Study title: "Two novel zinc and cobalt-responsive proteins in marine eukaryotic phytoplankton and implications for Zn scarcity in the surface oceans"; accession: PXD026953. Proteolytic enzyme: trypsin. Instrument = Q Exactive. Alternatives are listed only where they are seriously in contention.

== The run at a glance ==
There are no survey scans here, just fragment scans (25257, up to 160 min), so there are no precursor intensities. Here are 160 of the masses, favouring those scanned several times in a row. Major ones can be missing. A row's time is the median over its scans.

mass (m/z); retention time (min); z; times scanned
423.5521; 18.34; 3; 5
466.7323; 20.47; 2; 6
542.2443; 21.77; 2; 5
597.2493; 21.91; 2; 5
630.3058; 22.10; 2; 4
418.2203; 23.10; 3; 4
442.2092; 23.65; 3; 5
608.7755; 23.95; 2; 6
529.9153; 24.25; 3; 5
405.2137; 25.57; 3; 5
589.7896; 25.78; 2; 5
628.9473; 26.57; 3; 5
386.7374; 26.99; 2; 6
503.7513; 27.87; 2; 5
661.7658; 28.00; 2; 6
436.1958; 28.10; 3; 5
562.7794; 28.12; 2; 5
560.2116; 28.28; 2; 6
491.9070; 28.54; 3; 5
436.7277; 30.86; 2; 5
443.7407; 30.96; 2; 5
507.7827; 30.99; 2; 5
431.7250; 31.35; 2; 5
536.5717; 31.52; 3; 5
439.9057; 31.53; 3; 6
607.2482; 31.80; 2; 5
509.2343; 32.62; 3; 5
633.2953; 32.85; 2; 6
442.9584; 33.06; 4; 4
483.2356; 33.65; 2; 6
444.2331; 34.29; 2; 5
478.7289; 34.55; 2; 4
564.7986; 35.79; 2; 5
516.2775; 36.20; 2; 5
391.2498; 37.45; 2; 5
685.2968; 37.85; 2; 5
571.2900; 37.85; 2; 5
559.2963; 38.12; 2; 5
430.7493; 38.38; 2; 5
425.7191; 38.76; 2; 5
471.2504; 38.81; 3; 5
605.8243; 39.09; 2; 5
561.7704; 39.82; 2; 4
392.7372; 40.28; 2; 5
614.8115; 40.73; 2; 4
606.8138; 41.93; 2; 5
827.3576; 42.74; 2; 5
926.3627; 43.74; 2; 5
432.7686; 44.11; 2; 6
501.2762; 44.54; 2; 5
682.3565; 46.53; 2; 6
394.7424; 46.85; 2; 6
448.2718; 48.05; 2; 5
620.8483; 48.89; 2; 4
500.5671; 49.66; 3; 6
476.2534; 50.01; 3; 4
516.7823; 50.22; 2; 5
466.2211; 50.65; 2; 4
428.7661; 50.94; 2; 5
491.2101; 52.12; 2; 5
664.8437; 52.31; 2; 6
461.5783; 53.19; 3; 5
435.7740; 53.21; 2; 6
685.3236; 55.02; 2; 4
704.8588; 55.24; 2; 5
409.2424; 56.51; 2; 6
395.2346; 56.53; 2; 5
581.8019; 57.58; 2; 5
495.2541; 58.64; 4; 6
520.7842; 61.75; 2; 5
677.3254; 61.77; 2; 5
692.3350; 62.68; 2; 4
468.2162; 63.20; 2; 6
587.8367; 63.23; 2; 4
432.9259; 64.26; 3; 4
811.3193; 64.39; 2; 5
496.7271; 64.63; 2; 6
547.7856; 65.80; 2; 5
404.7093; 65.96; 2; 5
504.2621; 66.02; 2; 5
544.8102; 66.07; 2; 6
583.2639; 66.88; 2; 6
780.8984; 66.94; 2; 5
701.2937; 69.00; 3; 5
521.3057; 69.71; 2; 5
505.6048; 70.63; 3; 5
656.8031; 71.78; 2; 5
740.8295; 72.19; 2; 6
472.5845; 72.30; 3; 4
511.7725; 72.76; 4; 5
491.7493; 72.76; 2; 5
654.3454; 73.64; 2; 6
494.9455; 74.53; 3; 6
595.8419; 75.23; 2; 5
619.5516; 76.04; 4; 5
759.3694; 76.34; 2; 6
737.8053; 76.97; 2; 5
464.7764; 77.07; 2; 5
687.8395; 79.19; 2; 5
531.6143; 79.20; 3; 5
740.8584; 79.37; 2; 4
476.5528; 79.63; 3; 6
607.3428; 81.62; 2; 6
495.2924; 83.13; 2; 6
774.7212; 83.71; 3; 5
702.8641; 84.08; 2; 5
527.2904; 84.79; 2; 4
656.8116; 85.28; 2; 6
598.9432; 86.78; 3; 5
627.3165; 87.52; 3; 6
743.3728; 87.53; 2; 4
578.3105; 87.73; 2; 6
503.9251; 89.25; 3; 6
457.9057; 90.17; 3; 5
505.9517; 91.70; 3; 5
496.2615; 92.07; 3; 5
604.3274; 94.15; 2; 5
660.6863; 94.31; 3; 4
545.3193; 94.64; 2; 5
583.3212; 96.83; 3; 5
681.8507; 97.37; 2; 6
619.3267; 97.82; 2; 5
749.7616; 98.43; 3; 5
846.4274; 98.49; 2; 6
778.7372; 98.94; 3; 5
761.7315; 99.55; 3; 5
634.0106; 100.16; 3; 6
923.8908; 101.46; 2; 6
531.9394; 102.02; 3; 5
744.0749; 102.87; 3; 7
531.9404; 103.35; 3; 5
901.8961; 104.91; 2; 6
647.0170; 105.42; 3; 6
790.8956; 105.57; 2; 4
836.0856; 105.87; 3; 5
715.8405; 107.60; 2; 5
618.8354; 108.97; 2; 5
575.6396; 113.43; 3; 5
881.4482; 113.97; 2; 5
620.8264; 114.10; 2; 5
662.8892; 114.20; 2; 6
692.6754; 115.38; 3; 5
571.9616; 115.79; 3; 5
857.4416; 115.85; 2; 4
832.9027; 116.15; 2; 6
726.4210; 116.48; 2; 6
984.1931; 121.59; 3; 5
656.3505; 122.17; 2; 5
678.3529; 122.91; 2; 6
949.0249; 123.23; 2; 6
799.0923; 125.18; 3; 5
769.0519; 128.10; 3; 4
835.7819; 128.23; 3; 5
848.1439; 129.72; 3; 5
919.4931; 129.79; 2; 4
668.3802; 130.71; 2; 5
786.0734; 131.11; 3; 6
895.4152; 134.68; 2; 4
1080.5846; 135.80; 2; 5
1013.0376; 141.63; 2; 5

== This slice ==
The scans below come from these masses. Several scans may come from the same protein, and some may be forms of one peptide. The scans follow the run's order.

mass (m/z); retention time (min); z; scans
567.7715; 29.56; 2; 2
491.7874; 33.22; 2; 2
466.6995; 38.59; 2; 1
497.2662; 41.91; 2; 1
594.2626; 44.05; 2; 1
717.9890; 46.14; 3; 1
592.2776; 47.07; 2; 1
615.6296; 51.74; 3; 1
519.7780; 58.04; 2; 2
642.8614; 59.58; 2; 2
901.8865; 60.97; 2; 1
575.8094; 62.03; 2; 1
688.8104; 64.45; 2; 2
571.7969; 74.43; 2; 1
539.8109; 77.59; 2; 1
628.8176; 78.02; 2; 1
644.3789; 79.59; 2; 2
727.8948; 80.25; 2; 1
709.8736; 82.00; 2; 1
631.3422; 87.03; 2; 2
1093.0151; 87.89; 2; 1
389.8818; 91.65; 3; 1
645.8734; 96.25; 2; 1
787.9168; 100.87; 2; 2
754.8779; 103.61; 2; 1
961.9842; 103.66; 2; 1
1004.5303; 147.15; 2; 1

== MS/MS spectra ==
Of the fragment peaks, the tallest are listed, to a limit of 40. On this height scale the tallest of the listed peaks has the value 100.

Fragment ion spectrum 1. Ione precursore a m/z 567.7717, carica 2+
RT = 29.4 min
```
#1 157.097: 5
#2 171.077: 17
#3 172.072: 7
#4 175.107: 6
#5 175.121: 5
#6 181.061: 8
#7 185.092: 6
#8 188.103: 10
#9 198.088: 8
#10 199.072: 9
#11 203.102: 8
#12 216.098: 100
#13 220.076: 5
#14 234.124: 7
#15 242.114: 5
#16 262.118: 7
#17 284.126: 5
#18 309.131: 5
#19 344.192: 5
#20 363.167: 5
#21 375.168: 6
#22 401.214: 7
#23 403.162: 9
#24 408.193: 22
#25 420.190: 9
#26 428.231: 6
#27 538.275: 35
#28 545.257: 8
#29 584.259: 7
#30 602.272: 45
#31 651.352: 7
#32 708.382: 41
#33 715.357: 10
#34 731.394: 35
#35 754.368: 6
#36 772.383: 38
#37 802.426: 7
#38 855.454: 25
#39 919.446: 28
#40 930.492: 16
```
Best candidate: TNFGIGHNM(+15.99)K, 0.99
Fragment matches: a2 at 188.10 | b2-H2O at 198.09 | b2-NH3 at 199.07 | b2 at 216.10 | internal-NF-CO at 234.12 | internal-NF at 262.12 | internal-GHN at 309.13 | y3-CH4SO at 344.19 | b3 at 363.17 | b4-NH3 at 403.16 | y3 at 408.19 | b4 at 420.19 | y5-CH4SO at 538.28 | y5 at 602.27 | y7-CH4SO at 708.38 | y6 at 715.36 | y7 at 772.38 | y8-CH4SO at 855.45 | y8 at 919.45

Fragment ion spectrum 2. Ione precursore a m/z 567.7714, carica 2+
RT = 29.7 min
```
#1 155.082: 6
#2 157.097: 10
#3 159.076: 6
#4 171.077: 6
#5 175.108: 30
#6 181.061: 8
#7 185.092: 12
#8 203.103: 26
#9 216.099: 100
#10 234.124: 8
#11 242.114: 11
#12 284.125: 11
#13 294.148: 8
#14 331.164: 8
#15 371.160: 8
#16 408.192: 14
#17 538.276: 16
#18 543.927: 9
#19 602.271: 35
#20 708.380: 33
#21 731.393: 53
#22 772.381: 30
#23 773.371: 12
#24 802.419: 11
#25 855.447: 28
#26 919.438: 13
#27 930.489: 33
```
The same precursor as scan 1 and at about the same time. Shared peaks include scan 1's b2, y3, y5, y7 and y8.
Best candidate: TNFGIGHNM(+15.99)K, 0.99
Fragment matches: b2 at 216.10 | y2 at 294.15 | y3 at 408.19 | y5-CH4SO at 538.28 | y5 at 602.27 | y7-CH4SO at 708.38 | y7 at 772.38 | y8-CH4SO at 855.45 | y8 at 919.44

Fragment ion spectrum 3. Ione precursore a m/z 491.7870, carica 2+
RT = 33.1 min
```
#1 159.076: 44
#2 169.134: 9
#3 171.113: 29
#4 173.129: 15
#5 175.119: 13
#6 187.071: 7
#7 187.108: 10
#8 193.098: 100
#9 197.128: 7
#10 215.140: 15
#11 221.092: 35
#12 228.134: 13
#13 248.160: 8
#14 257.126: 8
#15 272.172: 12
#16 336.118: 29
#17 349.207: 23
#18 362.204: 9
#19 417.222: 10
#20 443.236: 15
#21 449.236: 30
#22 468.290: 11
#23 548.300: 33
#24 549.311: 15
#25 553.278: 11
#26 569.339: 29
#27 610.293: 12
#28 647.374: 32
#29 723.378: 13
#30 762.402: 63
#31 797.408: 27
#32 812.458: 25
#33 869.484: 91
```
Best candidate: LGGSVTHALK, 0.99
Fragment matches: b2 at 171.11 | b3 at 228.13 | y4 at 468.29 | y5 at 569.34 | b8 at 723.38 | y8 at 812.46 | y9 at 869.48

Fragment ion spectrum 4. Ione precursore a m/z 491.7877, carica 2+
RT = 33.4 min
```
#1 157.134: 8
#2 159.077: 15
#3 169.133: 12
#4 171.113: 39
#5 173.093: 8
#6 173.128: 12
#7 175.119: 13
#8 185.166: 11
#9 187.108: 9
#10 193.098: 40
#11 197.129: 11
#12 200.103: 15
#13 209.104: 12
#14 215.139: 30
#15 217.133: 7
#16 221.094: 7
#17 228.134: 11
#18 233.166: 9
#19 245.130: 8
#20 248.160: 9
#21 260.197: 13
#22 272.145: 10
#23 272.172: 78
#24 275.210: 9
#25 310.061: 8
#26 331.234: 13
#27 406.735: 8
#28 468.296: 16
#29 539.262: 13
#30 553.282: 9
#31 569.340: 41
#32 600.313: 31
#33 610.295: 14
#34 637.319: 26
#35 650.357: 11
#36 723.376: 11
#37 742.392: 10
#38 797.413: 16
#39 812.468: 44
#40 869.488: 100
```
The same precursor as scan 3 and at about the same time. The peaks in common include that scan's b2, b3, b8, y4, y5, y8 and y9.
Best candidate: LGGSVTHALK, 0.99
Fragment matches: b2 at 171.11 | b3 at 228.13 | y2 at 260.20 | y3 at 331.23 | y8++ at 406.74 | y4 at 468.30 | y5 at 569.34 | b8 at 723.38 | y8 at 812.47 | y9 at 869.49

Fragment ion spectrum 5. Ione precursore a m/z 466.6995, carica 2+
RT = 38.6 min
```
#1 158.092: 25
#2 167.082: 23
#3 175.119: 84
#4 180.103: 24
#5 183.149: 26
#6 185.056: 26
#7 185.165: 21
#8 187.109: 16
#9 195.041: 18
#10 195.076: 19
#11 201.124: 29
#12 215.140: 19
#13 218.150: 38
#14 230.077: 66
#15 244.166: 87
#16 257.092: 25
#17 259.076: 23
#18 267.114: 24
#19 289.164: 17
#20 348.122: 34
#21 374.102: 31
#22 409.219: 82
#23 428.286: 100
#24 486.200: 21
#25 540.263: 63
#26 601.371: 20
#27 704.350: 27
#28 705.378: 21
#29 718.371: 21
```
Best candidate: DNYMYAR, 0.95
Fragment matches: y1-NH3 at 158.09 | y1 at 175.12 | b2 at 230.08 | y3 at 409.22 | y4 at 540.26

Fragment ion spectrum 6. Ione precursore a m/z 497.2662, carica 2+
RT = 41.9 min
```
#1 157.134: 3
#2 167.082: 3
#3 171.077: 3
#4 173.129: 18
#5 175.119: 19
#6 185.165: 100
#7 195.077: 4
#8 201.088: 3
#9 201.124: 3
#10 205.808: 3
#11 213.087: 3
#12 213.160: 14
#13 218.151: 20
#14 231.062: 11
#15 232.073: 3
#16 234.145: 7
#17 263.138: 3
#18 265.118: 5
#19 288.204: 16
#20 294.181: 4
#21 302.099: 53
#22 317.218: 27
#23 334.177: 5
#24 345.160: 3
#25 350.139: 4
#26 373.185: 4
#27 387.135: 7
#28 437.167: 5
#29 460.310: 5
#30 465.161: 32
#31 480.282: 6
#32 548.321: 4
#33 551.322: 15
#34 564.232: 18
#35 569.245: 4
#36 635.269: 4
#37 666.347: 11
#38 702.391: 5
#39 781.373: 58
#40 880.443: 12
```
Best candidate: LVDDAYVAK, 0.99
Fragment matches: a2 at 185.17 | y2-NH3 at 201.12 | b2 at 213.16 | y2 at 218.15 | internal-DD at 231.06 | internal-YV at 263.14 | internal-DDA at 302.10 | y3 at 317.22 | internal-AYV at 334.18 | internal-DDAY at 465.16 | y4 at 480.28 | y5 at 551.32 | y6 at 666.35 | y7 at 781.37 | y8 at 880.44

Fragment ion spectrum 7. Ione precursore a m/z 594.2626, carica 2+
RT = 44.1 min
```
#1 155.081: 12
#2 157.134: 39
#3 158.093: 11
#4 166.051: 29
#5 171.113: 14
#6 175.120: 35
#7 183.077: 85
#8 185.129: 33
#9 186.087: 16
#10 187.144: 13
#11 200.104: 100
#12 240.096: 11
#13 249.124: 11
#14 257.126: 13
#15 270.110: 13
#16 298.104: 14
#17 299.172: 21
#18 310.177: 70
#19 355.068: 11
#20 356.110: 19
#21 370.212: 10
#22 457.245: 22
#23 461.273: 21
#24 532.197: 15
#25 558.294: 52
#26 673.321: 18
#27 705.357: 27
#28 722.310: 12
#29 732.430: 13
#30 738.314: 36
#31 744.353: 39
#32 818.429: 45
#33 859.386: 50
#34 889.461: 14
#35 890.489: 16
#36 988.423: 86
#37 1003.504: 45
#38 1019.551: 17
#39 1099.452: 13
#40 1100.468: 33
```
Best candidate: AQEDADTFYK, 0.99
Fragment matches: b2-NH3 at 183.08 | b2 at 200.10 | internal-TF at 249.12 | y2 at 310.18 | y3 at 457.25 | y4 at 558.29 | y5 at 673.32 | y6 at 744.35 | y7 at 859.39 | y8 at 988.42 | y9-NH3 at 1099.45

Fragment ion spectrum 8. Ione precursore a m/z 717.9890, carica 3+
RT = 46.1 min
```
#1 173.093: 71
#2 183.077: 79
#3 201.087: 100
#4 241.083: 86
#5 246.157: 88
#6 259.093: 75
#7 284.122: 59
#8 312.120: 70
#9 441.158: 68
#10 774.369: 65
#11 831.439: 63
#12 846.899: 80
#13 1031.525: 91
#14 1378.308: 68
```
Best candidate: EAEEFAEQDAAEKDNVEAR with an M+1 precursor, 0.90
Fragment matches: a2 at 173.09 | b2-H2O at 183.08 | b2 at 201.09 | internal-EE-H2O at 241.08 | y2 at 246.16 | internal-EE at 259.09 | b3-H2O at 312.12 | b4-H2O at 441.16 | y7 at 831.44 | y15++ at 846.90 | y9 at 1031.53

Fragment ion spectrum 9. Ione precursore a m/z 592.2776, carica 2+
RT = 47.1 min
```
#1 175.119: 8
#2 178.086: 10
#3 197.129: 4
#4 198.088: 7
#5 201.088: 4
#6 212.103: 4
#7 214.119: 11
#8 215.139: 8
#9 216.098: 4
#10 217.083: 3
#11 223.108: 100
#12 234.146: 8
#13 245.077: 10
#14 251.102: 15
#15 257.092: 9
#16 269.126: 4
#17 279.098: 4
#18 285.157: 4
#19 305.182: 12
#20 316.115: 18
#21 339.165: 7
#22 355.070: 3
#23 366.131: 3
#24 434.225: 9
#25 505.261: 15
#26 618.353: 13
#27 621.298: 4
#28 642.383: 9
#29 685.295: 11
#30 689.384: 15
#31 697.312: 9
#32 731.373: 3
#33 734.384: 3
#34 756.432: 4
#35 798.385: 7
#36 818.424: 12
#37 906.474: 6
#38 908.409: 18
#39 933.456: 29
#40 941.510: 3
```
Best candidate: SYDEALAEASK, 0.99
Fragment matches: internal-EA at 201.09 | internal-DE-CO at 217.08 | a2 at 223.11 | y2 at 234.15 | internal-DE at 245.08 | b2 at 251.10 | internal-YD at 279.10 | y3 at 305.18 | internal-DEA at 316.12 | b3 at 366.13 | y4 at 434.23 | y5 at 505.26 | y6 at 618.35 | y7 at 689.38 | y8 at 818.42 | y9 at 933.46

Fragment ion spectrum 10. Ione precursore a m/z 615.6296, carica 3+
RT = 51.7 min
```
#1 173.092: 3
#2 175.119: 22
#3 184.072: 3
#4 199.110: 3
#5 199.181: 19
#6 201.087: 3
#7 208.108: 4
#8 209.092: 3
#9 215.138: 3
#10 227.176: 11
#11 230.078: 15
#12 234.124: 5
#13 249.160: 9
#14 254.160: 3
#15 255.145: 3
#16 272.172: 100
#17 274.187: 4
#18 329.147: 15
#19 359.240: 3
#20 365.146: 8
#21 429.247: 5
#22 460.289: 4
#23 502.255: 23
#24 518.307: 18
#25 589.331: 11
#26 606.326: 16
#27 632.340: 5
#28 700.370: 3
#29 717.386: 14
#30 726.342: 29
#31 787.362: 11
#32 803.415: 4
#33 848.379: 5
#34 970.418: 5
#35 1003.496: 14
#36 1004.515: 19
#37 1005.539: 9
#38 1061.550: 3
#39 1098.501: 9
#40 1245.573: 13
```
Best candidate: NDVFKEDPEIDRDPR, 0.70
Fragment matches: y1 at 175.12 | b2 at 230.08 | y2-H2O at 254.16 | y2-NH3 at 255.15 | y2 at 272.17 | b3 at 329.15 | internal-PEIDRD at 726.34 | b13++ at 787.36 | b7 at 848.38

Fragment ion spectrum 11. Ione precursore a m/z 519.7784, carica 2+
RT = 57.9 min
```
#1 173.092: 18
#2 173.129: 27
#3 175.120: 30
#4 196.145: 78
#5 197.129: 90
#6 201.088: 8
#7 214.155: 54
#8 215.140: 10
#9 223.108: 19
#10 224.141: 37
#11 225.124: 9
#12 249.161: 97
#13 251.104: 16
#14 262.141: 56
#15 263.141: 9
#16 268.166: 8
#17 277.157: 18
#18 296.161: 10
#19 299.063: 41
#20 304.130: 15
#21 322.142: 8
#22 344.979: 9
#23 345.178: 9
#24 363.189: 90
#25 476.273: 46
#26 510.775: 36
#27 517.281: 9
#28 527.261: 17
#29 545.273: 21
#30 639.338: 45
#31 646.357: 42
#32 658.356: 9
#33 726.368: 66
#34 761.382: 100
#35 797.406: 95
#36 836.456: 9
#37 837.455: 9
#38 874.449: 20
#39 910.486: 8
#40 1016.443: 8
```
Best candidate: QLASYLTDK, 0.99
Fragment matches: internal-LT-H2O at 197.13 | a2 at 214.16 | internal-LT at 215.14 | internal-SY-CO at 223.11 | b2-H2O at 224.14 | b2-NH3 at 225.12 | internal-YL-CO at 249.16 | internal-SY at 251.10 | y2 at 262.14 | internal-YL at 277.16 | b3-NH3 at 296.16 | internal-ASY-H2O at 304.13 | internal-ASY at 322.14 | y3-H2O at 345.18 | y3 at 363.19 | y4 at 476.27 | prec-H2O++ at 510.78 | b5-H2O at 545.27 | y5 at 639.34 | b6-H2O at 658.36 | y6 at 726.37 | y7 at 797.41 | y8 at 910.49

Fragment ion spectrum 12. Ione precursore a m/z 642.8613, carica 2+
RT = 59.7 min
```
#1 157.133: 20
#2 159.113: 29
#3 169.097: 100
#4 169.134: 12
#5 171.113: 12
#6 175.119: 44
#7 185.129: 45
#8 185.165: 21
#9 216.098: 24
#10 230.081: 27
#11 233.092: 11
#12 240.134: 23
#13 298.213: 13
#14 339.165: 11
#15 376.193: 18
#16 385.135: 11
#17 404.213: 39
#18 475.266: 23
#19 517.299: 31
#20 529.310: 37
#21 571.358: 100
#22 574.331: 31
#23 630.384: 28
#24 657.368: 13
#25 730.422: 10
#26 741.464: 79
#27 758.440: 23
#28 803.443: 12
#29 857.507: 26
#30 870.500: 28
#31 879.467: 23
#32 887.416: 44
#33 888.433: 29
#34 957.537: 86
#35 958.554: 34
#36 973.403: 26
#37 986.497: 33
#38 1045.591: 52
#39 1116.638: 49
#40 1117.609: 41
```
Best candidate: APASTVQILGAEK, 0.99
Fragment matches: b2 at 169.10 | b3 at 240.13 | y4 at 404.21 | y5 at 517.30 | y6 at 630.38 | y7 at 758.44 | y8 at 857.51 | y9 at 958.55 | y10 at 1045.59 | y11 at 1116.64

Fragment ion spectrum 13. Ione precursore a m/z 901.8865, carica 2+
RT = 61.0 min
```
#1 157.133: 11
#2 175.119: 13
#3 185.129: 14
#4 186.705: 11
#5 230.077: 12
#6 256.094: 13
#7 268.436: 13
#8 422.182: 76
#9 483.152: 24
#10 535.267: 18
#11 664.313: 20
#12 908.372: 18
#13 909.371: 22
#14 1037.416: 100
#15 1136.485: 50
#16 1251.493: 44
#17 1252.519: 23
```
Best candidate: LAYGM(+15.99)DVEEDEISC(+57.02)R, 0.90
Fragment matches: a2 at 157.13 | y1 at 175.12 | b2 at 185.13 | y3 at 422.18 | internal-YGM(+15.99)D at 483.15 | y4 at 535.27 | y5 at 664.31 | y7 at 908.37 | y8 at 1037.42 | y9 at 1136.49 | y10 at 1251.49

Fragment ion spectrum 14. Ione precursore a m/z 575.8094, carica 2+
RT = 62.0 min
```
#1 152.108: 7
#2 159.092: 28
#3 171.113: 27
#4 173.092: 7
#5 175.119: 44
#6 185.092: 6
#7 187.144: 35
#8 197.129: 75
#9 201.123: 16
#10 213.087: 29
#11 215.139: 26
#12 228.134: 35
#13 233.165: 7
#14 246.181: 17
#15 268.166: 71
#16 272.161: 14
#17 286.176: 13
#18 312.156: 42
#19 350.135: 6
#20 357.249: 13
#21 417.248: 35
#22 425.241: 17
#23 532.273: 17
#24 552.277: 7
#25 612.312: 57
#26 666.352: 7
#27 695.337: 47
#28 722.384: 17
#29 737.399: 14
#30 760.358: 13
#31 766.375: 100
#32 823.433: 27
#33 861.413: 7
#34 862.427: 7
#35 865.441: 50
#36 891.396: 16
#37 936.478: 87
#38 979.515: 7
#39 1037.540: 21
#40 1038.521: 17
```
Best candidate: LTAVAYDIER, 0.99
Fragment matches: internal-AV at 171.11 | internal-TA at 173.09 | y1 at 175.12 | a2 at 187.14 | b2-H2O at 197.13 | b2 at 215.14 | b3-H2O at 268.17 | internal-TAV at 272.16 | b3 at 286.18 | internal-AYD at 350.14 | y3 at 417.25 | y4 at 532.27 | y5 at 695.34 | y6 at 766.38 | y7 at 865.44 | y8 at 936.48

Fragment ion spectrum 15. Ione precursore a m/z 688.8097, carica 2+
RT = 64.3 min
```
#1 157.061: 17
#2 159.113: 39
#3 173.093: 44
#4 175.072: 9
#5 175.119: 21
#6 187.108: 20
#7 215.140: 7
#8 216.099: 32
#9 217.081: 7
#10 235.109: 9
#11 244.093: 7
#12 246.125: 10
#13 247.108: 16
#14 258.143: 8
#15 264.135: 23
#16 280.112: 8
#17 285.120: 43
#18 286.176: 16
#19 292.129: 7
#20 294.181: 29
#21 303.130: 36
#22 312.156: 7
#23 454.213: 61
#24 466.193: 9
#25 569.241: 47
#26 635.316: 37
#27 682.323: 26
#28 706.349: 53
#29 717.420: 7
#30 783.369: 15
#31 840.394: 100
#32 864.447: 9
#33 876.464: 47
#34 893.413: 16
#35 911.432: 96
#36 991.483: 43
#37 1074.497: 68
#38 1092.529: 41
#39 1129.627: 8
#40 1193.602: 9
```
Best candidate: SSQYAGTLDC(+57.02)FK, 0.99
Fragment matches: b2-H2O at 157.06 | b2 at 175.07 | internal-TL at 215.14 | internal-SQ at 216.10 | internal-YA at 235.11 | internal-QY-CO at 264.14 | b3-H2O at 285.12 | internal-QY at 292.13 | y2 at 294.18 | b3 at 303.13 | y3 at 454.21 | b4 at 466.19 | y4 at 569.24 | y5 at 682.32 | y6 at 783.37 | y7 at 840.39 | y8-H2O at 893.41 | y8 at 911.43 | y9 at 1074.50

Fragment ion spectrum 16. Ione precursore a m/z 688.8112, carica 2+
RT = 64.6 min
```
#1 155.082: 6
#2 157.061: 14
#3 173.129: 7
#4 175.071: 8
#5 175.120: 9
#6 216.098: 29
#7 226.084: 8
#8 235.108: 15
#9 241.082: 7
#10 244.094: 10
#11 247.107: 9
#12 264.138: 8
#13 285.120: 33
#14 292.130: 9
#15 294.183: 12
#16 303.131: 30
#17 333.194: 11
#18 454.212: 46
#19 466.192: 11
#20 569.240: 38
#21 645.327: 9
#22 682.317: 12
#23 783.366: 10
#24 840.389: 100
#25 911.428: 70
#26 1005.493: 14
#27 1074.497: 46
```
Same precursor as scan 15 and at about the same time. The peaks in common include that scan's y2, y3, y4, y5, y6, y7, y8 and y9.
Best candidate: SSQYAGTLDC(+57.02)FK, 0.99
Fragment matches: b2-H2O at 157.06 | b2 at 175.07 | internal-SQ at 216.10 | internal-YA at 235.11 | b3-H2O at 285.12 | internal-QY at 292.13 | y2 at 294.18 | b3 at 303.13 | y3 at 454.21 | b4 at 466.19 | y4 at 569.24 | y5 at 682.32 | y6 at 783.37 | y7 at 840.39 | y8 at 911.43 | y9 at 1074.50

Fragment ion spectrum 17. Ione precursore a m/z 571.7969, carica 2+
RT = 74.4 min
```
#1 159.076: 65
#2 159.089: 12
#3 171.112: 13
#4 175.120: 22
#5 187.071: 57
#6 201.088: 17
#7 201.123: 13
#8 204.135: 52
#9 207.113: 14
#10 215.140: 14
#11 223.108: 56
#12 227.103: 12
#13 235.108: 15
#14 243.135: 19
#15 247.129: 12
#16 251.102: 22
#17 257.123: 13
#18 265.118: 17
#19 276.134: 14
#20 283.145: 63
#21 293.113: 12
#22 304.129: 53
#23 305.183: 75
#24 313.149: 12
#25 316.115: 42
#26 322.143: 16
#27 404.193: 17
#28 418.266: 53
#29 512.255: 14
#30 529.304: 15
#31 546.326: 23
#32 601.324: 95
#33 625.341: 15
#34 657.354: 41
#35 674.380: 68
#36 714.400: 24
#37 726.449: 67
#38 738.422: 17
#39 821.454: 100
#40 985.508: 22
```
Best candidate: ASYFQQLTGK, 0.99
Fragment matches: b2 at 159.08 | y2 at 204.14 | internal-LT at 215.14 | internal-SY-CO at 223.11 | internal-SY at 251.10 | internal-QQ at 257.12 | internal-FQ at 276.13 | b3-H2O at 304.13 | y3 at 305.18 | b3 at 322.14 | internal-FQQ at 404.19 | y4 at 418.27 | y5-NH3 at 529.30 | y5 at 546.33 | y6-NH3 at 657.35 | y6 at 674.38 | y7 at 821.45

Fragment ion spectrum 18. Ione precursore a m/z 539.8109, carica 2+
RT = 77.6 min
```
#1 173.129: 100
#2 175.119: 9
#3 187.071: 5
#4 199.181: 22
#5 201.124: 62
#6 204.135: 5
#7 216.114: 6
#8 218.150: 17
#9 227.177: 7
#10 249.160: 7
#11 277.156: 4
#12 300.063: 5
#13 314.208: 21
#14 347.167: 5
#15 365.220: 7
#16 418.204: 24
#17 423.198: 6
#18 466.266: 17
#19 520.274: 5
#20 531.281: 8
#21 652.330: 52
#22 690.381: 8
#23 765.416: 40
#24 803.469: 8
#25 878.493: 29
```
Best candidate: SIILGETFAK, 0.99
Fragment matches: a2 at 173.13 | internal-GE at 187.07 | internal-II-CO at 199.18 | b2 at 201.12 | y2 at 218.15 | internal-II at 227.18 | b3 at 314.21 | y3 at 365.22 | y4 at 466.27 | y6 at 652.33 | y7 at 765.42 | y8 at 878.49

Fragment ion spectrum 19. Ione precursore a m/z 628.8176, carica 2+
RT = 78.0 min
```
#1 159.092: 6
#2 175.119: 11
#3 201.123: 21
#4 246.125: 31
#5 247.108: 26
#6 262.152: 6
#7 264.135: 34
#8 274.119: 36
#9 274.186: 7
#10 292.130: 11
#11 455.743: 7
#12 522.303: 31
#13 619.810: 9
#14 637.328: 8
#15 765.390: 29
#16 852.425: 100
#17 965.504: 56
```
Best candidate: QYISGADFLSR, 0.99
Fragment matches: y1 at 175.12 | internal-IS at 201.12 | y2 at 262.15 | a2 at 264.14 | b2-H2O at 274.12 | b2 at 292.13 | y4 at 522.30 | prec-H2O++ at 619.81 | y5 at 637.33 | y7 at 765.39 | y8 at 852.43 | y9 at 965.50

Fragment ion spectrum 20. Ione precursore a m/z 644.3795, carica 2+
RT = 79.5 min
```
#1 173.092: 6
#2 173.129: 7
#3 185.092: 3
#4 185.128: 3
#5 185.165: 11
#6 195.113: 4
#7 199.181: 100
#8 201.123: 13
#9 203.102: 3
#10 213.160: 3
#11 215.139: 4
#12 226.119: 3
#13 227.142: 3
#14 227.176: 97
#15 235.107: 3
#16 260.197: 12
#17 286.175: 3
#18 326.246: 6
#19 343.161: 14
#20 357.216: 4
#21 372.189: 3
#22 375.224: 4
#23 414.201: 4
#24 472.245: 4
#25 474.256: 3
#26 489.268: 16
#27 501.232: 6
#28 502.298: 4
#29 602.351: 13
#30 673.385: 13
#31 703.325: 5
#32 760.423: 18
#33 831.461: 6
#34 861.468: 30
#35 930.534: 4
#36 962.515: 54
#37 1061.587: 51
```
Best candidate: ILVTTSALNDIK, 0.99
Fragment matches: internal-VT-CO at 173.13 | internal-TT-H2O at 185.09 | internal-AL at 185.13 | internal-LV-CO at 185.17 | a2 at 199.18 | internal-VT at 201.12 | internal-TT at 203.10 | internal-LV at 213.16 | b2 at 227.18 | y2 at 260.20 | b3 at 326.25 | internal-LND at 343.16 | y3-H2O at 357.22 | y3 at 375.22 | internal-ALND at 414.20 | y4-NH3 at 472.25 | y4 at 489.27 | y5 at 602.35 | y6 at 673.39 | y7 at 760.42 | y8 at 861.47 | y9 at 962.52 | y10 at 1061.59

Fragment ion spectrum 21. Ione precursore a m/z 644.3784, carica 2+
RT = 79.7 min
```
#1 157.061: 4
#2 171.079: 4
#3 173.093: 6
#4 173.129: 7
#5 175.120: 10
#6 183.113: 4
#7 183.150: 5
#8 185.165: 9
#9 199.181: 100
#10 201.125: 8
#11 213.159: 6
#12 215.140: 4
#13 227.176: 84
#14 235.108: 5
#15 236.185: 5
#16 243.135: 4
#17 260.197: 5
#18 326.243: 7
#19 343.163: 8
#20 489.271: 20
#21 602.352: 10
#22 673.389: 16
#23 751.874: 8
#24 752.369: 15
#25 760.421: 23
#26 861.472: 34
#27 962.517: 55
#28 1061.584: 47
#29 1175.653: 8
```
The same precursor as scan 20 and at about the same time. The peaks in common include scan 20's y2, y4, y5, y6, y7, y8, y9 and y10.
Best candidate: ILVTTSALNDIK, 0.99
Fragment matches: internal-VT-CO at 173.13 | internal-VT-H2O at 183.11 | internal-LV-CO at 185.17 | a2 at 199.18 | internal-VT at 201.13 | internal-LV at 213.16 | b2 at 227.18 | y2 at 260.20 | b3 at 326.24 | internal-LND at 343.16 | y4 at 489.27 | y5 at 602.35 | y6 at 673.39 | y7 at 760.42 | y8 at 861.47 | y9 at 962.52 | y10 at 1061.58

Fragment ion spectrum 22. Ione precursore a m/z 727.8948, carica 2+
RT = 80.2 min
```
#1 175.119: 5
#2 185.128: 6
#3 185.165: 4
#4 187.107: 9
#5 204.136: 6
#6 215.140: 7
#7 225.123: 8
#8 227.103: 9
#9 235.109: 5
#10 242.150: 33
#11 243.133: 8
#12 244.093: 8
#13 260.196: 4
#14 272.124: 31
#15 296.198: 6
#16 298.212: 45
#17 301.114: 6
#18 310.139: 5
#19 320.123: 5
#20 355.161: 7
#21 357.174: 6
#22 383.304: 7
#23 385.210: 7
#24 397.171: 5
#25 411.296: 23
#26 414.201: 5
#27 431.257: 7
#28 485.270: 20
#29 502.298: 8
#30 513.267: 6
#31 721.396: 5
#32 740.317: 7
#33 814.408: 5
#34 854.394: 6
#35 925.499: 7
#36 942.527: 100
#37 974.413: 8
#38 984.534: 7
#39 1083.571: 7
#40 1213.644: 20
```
Best candidate: LQDGVPETIANLGK, 0.99
Fragment matches: internal-IA at 185.13 | y2-NH3 at 187.11 | y2 at 204.14 | internal-TI at 215.14 | b2-NH3 at 225.12 | internal-PE at 227.10 | b2 at 242.15 | internal-QD at 244.09 | internal-DGV at 272.12 | internal-QDG at 301.11 | b3 at 357.17 | b4-NH3 at 397.17 | b4 at 414.20 | y4 at 431.26 | y5-NH3 at 485.27 | y5 at 502.30 | b5 at 513.27 | y9-NH3 at 925.50 | y9 at 942.53 | y12 at 1213.64

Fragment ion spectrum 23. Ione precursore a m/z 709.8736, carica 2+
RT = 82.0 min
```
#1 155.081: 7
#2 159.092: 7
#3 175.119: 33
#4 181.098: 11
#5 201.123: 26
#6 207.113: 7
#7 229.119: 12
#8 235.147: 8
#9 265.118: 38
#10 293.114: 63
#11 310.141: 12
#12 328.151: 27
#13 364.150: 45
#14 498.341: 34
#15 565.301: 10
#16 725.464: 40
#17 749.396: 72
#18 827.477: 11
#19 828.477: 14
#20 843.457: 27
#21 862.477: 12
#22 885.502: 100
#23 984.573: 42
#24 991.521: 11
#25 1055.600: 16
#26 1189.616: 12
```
Best candidate: YEAAVC(+57.02)GGIPIIR, 0.99
Fragment matches: y1 at 175.12 | a2 at 265.12 | b2 at 293.11 | b3 at 364.15 | y4 at 498.34 | y7 at 725.46 | y8 at 885.50 | y9 at 984.57 | y10 at 1055.60

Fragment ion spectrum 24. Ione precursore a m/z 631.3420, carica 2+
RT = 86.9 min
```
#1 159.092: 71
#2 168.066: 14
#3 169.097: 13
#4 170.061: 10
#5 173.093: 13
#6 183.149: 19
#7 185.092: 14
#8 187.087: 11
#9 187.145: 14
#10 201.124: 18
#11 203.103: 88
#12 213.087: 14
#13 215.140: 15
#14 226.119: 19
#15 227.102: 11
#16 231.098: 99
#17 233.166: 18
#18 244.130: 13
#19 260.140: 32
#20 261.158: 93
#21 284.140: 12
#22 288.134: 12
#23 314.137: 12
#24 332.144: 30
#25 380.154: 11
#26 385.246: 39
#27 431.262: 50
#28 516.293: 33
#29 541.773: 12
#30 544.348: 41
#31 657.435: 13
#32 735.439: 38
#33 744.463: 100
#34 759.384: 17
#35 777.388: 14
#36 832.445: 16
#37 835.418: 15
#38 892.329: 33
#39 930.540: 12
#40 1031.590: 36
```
Best candidate: TETWSILAVNK, 0.99
Fragment matches: imm W at 159.09 | internal-SI at 201.12 | a2 at 203.10 | b2-H2O at 213.09 | b2 at 231.10 | y2-NH3 at 244.13 | internal-TW-CO at 260.14 | y2 at 261.16 | internal-TW at 288.13 | b3-H2O at 314.14 | b3 at 332.14 | internal-SILA at 385.25 | y4 at 431.26 | y9++ at 516.29 | y5 at 544.35 | y6 at 657.44 | y7 at 744.46 | y8 at 930.54 | y9 at 1031.59

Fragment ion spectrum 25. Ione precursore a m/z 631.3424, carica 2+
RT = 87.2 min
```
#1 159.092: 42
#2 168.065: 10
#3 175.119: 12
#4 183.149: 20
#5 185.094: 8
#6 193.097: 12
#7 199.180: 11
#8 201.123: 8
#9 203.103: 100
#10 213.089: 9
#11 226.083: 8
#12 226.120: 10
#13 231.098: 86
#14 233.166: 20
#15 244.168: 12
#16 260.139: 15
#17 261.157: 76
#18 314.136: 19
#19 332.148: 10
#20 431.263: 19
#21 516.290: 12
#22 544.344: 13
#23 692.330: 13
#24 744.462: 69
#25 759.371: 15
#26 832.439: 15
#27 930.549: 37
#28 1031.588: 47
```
The same precursor as scan 24 and at about the same time. The peaks in common include scan 24's b3, y2, y4, y5, y7, y8, y9 and y9++.
Best candidate: TETWSILAVNK, 0.99
Fragment matches: imm W at 159.09 | internal-SI at 201.12 | a2 at 203.10 | b2-H2O at 213.09 | b2 at 231.10 | y2 at 261.16 | b3-H2O at 314.14 | b3 at 332.15 | y4 at 431.26 | y9++ at 516.29 | y5 at 544.34 | y7 at 744.46 | y8 at 930.55 | y9 at 1031.59

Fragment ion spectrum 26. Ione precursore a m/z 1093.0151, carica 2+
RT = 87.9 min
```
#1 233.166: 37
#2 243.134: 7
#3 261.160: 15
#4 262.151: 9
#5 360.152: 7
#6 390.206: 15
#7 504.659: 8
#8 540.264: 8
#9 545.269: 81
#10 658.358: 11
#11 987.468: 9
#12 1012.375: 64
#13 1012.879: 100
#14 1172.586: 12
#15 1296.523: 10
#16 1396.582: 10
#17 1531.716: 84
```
Best candidate: FIEYTPFDSNGQQLPGESR, 0.90
Fragment matches: a2 at 233.17 | internal-IE at 243.13 | b2 at 261.16 | y2 at 262.15 | b3 at 390.21 | y5 at 545.27 | y6 at 658.36 | y14 at 1531.72

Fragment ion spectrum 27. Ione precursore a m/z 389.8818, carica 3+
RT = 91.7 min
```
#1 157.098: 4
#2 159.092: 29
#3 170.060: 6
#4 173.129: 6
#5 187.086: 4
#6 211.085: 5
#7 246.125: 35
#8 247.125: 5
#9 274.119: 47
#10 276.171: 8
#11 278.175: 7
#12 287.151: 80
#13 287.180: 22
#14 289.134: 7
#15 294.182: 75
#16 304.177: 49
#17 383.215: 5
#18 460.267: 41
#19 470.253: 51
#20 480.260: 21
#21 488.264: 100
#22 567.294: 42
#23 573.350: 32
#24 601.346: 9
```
Best candidate: FRPSLSWFK, 0.99
Fragment matches: imm W at 159.09 | internal-SW-CO at 246.13 | internal-SW at 274.12 | y2-H2O at 276.17 | b2-NH3 at 287.15 | y2 at 294.18 | b2 at 304.18 | b3-H2O at 383.22 | a4 at 460.27 | b4-H2O at 470.25 | y3 at 480.26 | b4 at 488.26 | y4 at 567.29 | a5 at 573.35 | b5 at 601.35

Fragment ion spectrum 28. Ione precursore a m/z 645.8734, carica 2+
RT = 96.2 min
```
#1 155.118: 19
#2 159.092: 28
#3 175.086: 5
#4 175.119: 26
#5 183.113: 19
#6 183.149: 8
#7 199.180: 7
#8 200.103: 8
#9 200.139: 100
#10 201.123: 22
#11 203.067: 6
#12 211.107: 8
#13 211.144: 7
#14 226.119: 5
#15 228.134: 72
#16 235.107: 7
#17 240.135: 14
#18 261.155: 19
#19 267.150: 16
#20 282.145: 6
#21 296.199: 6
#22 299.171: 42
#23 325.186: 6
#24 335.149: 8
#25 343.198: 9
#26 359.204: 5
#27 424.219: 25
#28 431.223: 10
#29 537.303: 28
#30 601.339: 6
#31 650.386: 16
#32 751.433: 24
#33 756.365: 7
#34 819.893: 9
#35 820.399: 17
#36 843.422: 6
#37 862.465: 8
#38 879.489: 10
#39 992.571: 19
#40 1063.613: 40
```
Best candidate: NLALQTLLYNK, 0.99
Fragment matches: a2 at 200.14 | b2-NH3 at 211.11 | b2 at 228.13 | y2 at 261.16 | b3-NH3 at 282.15 | b3 at 299.17 | internal-LQT-H2O at 325.19 | internal-LQT at 343.20 | y3 at 424.22 | y4 at 537.30 | y5 at 650.39 | y6 at 751.43 | y7-NH3 at 862.47 | y7 at 879.49 | y8 at 992.57 | y9 at 1063.61

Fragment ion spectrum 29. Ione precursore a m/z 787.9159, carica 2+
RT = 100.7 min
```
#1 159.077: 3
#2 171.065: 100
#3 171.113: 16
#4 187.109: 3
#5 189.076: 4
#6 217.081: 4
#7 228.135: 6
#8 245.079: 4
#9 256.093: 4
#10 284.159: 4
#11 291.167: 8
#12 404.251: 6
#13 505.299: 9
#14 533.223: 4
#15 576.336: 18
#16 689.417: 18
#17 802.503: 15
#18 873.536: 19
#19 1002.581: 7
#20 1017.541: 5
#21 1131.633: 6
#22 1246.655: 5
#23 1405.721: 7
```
Best candidate: GIGTDEEAIIATLGSK, 0.99
Fragment matches: internal-GT at 159.08 | b2 at 171.11 | internal-TD at 217.08 | b3 at 228.14 | internal-DE at 245.08 | y3 at 291.17 | y4 at 404.25 | y5 at 505.30 | y6 at 576.34 | y7 at 689.42 | y8 at 802.50 | y9 at 873.54 | y10 at 1002.58 | y11 at 1131.63 | y12 at 1246.66

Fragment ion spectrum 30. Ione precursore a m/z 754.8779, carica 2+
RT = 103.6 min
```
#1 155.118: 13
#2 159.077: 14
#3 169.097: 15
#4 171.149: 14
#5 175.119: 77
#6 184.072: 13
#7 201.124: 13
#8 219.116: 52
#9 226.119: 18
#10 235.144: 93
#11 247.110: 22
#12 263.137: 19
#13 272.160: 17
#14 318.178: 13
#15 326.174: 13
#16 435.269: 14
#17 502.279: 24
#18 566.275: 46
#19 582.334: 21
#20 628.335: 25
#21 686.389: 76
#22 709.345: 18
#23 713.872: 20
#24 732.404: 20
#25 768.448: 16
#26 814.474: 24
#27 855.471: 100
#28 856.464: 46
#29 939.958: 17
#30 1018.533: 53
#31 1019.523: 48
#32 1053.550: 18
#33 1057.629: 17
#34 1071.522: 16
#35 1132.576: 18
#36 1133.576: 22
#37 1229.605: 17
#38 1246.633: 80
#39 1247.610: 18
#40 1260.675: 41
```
Best candidate: YVNNYSSVFFLR, 0.99
Fragment matches: y1 at 175.12 | a2 at 235.14 | b2 at 263.14 | y3 at 435.27 | y4 at 582.33 | y6 at 768.45 | y7 at 855.47 | y8 at 1018.53 | y9 at 1132.58 | y9 isotope at 1133.58 | y10-NH3 at 1229.61 | y10 at 1246.63

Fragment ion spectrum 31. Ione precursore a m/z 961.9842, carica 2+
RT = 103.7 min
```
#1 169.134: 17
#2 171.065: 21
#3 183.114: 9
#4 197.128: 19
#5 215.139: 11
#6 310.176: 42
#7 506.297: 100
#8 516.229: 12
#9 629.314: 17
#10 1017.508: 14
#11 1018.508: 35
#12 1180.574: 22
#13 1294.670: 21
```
Best candidate: LTADDLLYYNYAPVYK with an M+1 precursor, 0.90
Fragment matches: b2-H2O at 197.13 | b2 at 215.14 | y2 at 310.18 | y4 at 506.30 | b5 at 516.23 | b6 at 629.31 | y8 at 1017.51 | y8 isotope at 1018.51 | y9 at 1180.57

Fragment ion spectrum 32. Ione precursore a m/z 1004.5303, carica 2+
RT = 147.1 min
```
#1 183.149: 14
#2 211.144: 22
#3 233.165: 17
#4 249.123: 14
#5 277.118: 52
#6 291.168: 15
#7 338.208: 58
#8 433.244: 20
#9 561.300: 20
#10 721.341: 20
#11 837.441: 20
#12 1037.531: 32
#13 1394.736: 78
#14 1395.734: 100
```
Best candidate: (-17.03)-QILFEPLFAEYIQAASGK, 0.90
Fragment matches: internal-PL-CO at 183.15 | internal-PL at 211.14 | internal-FE-CO at 249.12 | internal-FE at 277.12 | y3 at 291.17 | b3 at 338.21 | y5 at 433.24 | y6 at 561.30 | y8 at 837.44 | y10 at 1037.53 | y13 at 1394.74 | y13 isotope at 1395.73

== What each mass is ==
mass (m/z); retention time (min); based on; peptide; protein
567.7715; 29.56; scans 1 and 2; TNFGIGHNM(+15.99)K; psaB
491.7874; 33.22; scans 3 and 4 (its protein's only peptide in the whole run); LGGSVTHALK; Triose or hexose phosphate/phosphate translocator (B8BUP7) (rests on one peptide)
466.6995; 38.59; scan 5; DNYMYAR; Nucleolar protein 56 (B8BS21)
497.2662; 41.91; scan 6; LVDDAYVAK; ANX1
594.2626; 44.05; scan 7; AQEDADTFYK; ANX1
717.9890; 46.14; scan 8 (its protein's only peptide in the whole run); EAEEFAEQDAAEKDNVEAR with an M+1 precursor; BIP3 (rests on one peptide)
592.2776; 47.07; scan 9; SYDEALAEASK; Homoserine dehydrogenase (B8C240)
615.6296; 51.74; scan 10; NDVFKEDPEIDRDPR (uncertain); Uncharacterized protein (B8CDF8), if the peptide is right
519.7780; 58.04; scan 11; QLASYLTDK; Nucleolar protein 56 (B8BS21)
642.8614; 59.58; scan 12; APASTVQILGAEK; Nucleolar protein 56 (B8BS21)
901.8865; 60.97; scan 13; LAYGM(+15.99)DVEEDEISC(+57.02)R; Homoserine dehydrogenase (B8C240)
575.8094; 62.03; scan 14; LTAVAYDIER; Phospholipid-transporting ATPase (B8BR31)
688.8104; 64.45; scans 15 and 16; SSQYAGTLDC(+57.02)FK; Mitochondriale tricarboxylate carrier protein (B8BU97)
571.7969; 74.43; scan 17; ASYFQQLTGK; Homoserine dehydrogenase (B8C240)
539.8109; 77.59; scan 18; SIILGETFAK; Uncharacterized protein (B8CDF8)
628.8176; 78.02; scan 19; QYISGADFLSR; Uncharacterized protein (B8CDF8)
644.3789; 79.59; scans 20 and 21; ILVTTSALNDIK; rpl4
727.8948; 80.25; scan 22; LQDGVPETIANLGK; Phospholipid-transporting ATPase (B8BR31)
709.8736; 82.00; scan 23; YEAAVC(+57.02)GGIPIIR; Homoserine dehydrogenase (B8C240)
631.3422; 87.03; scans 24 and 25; TETWSILAVNK; Phospholipid-transporting ATPase (B8BR31)
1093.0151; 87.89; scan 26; FIEYTPFDSNGQQLPGESR; rpl4
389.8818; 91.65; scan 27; FRPSLSWFK; psaB
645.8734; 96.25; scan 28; NLALQTLLYNK; rpl4
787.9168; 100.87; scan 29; GIGTDEEAIIATLGSK; ANX1
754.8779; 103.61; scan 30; YVNNYSSVFFLR; Homoserine dehydrogenase (B8C240)
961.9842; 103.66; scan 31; LTADDLLYYNYAPVYK with an M+1 precursor; Uncharacterized protein (B8CDF8)
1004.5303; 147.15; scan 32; (-17.03)-QILFEPLFAEYIQAASGK; psaB

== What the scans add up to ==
- Scans 1, 2, 27 and 32: 3 peptides of Photosystem I P700 chlorophyll a apoprotein A2 (psaB, A0T0M9, Thalassiosira pseudonana). These scans cover residues 160-168, 292-301 and 451-468 of its 733 residues.
- Scans 5, 11 and 12: 3 peptides of Nucleolar protein 56 (THAPSDRAFT_31516, B8BS21, Thalassiosira pseudonana). These scans cover residues 219-225, 311-319 and 352-364 of its 530 residues.
- Scans 6, 7 and 29: 3 peptides of Annexin (ANX1, B8CCQ1, Thalassiosira pseudonana). These scans cover residues 35-50, 179-188 and 215-223 of its 330 residues.
- Scans 9, 13, 17, 23 and 30: 5 peptides of Homoserine dehydrogenase (THAPSDRAFT_40655, B8C240, Thalassiosira pseudonana). These scans cover residues 30-39, 135-147, 182-192, 219-233 and 343-354 of its 435 residues.
- Scans 14, 22, 24 and 25: 3 peptides of Phospholipid-transporting ATPase (THAPSDRAFT_26702, B8BR31, Thalassiosira pseudonana). These scans cover residues 495-505, 594-603 and 617-630 of its 1144 residues.
- Scans 18, 19 and 31: 3 peptides of Uncharacterized protein (THAPSDRAFT_25011, B8CDF8, Thalassiosira pseudonana). These scans cover residues 237-252, 266-276 and 296-305 of its 478 residues. Scan 10 may belong here too.
- Scans 20, 21, 26 and 28: 3 peptides of Large ribosomal subunit protein uL4c (rpl4, A0T0X3, Thalassiosira pseudonana). These scans cover residues 6-24, 114-124 and 199-210 of its 215 residues.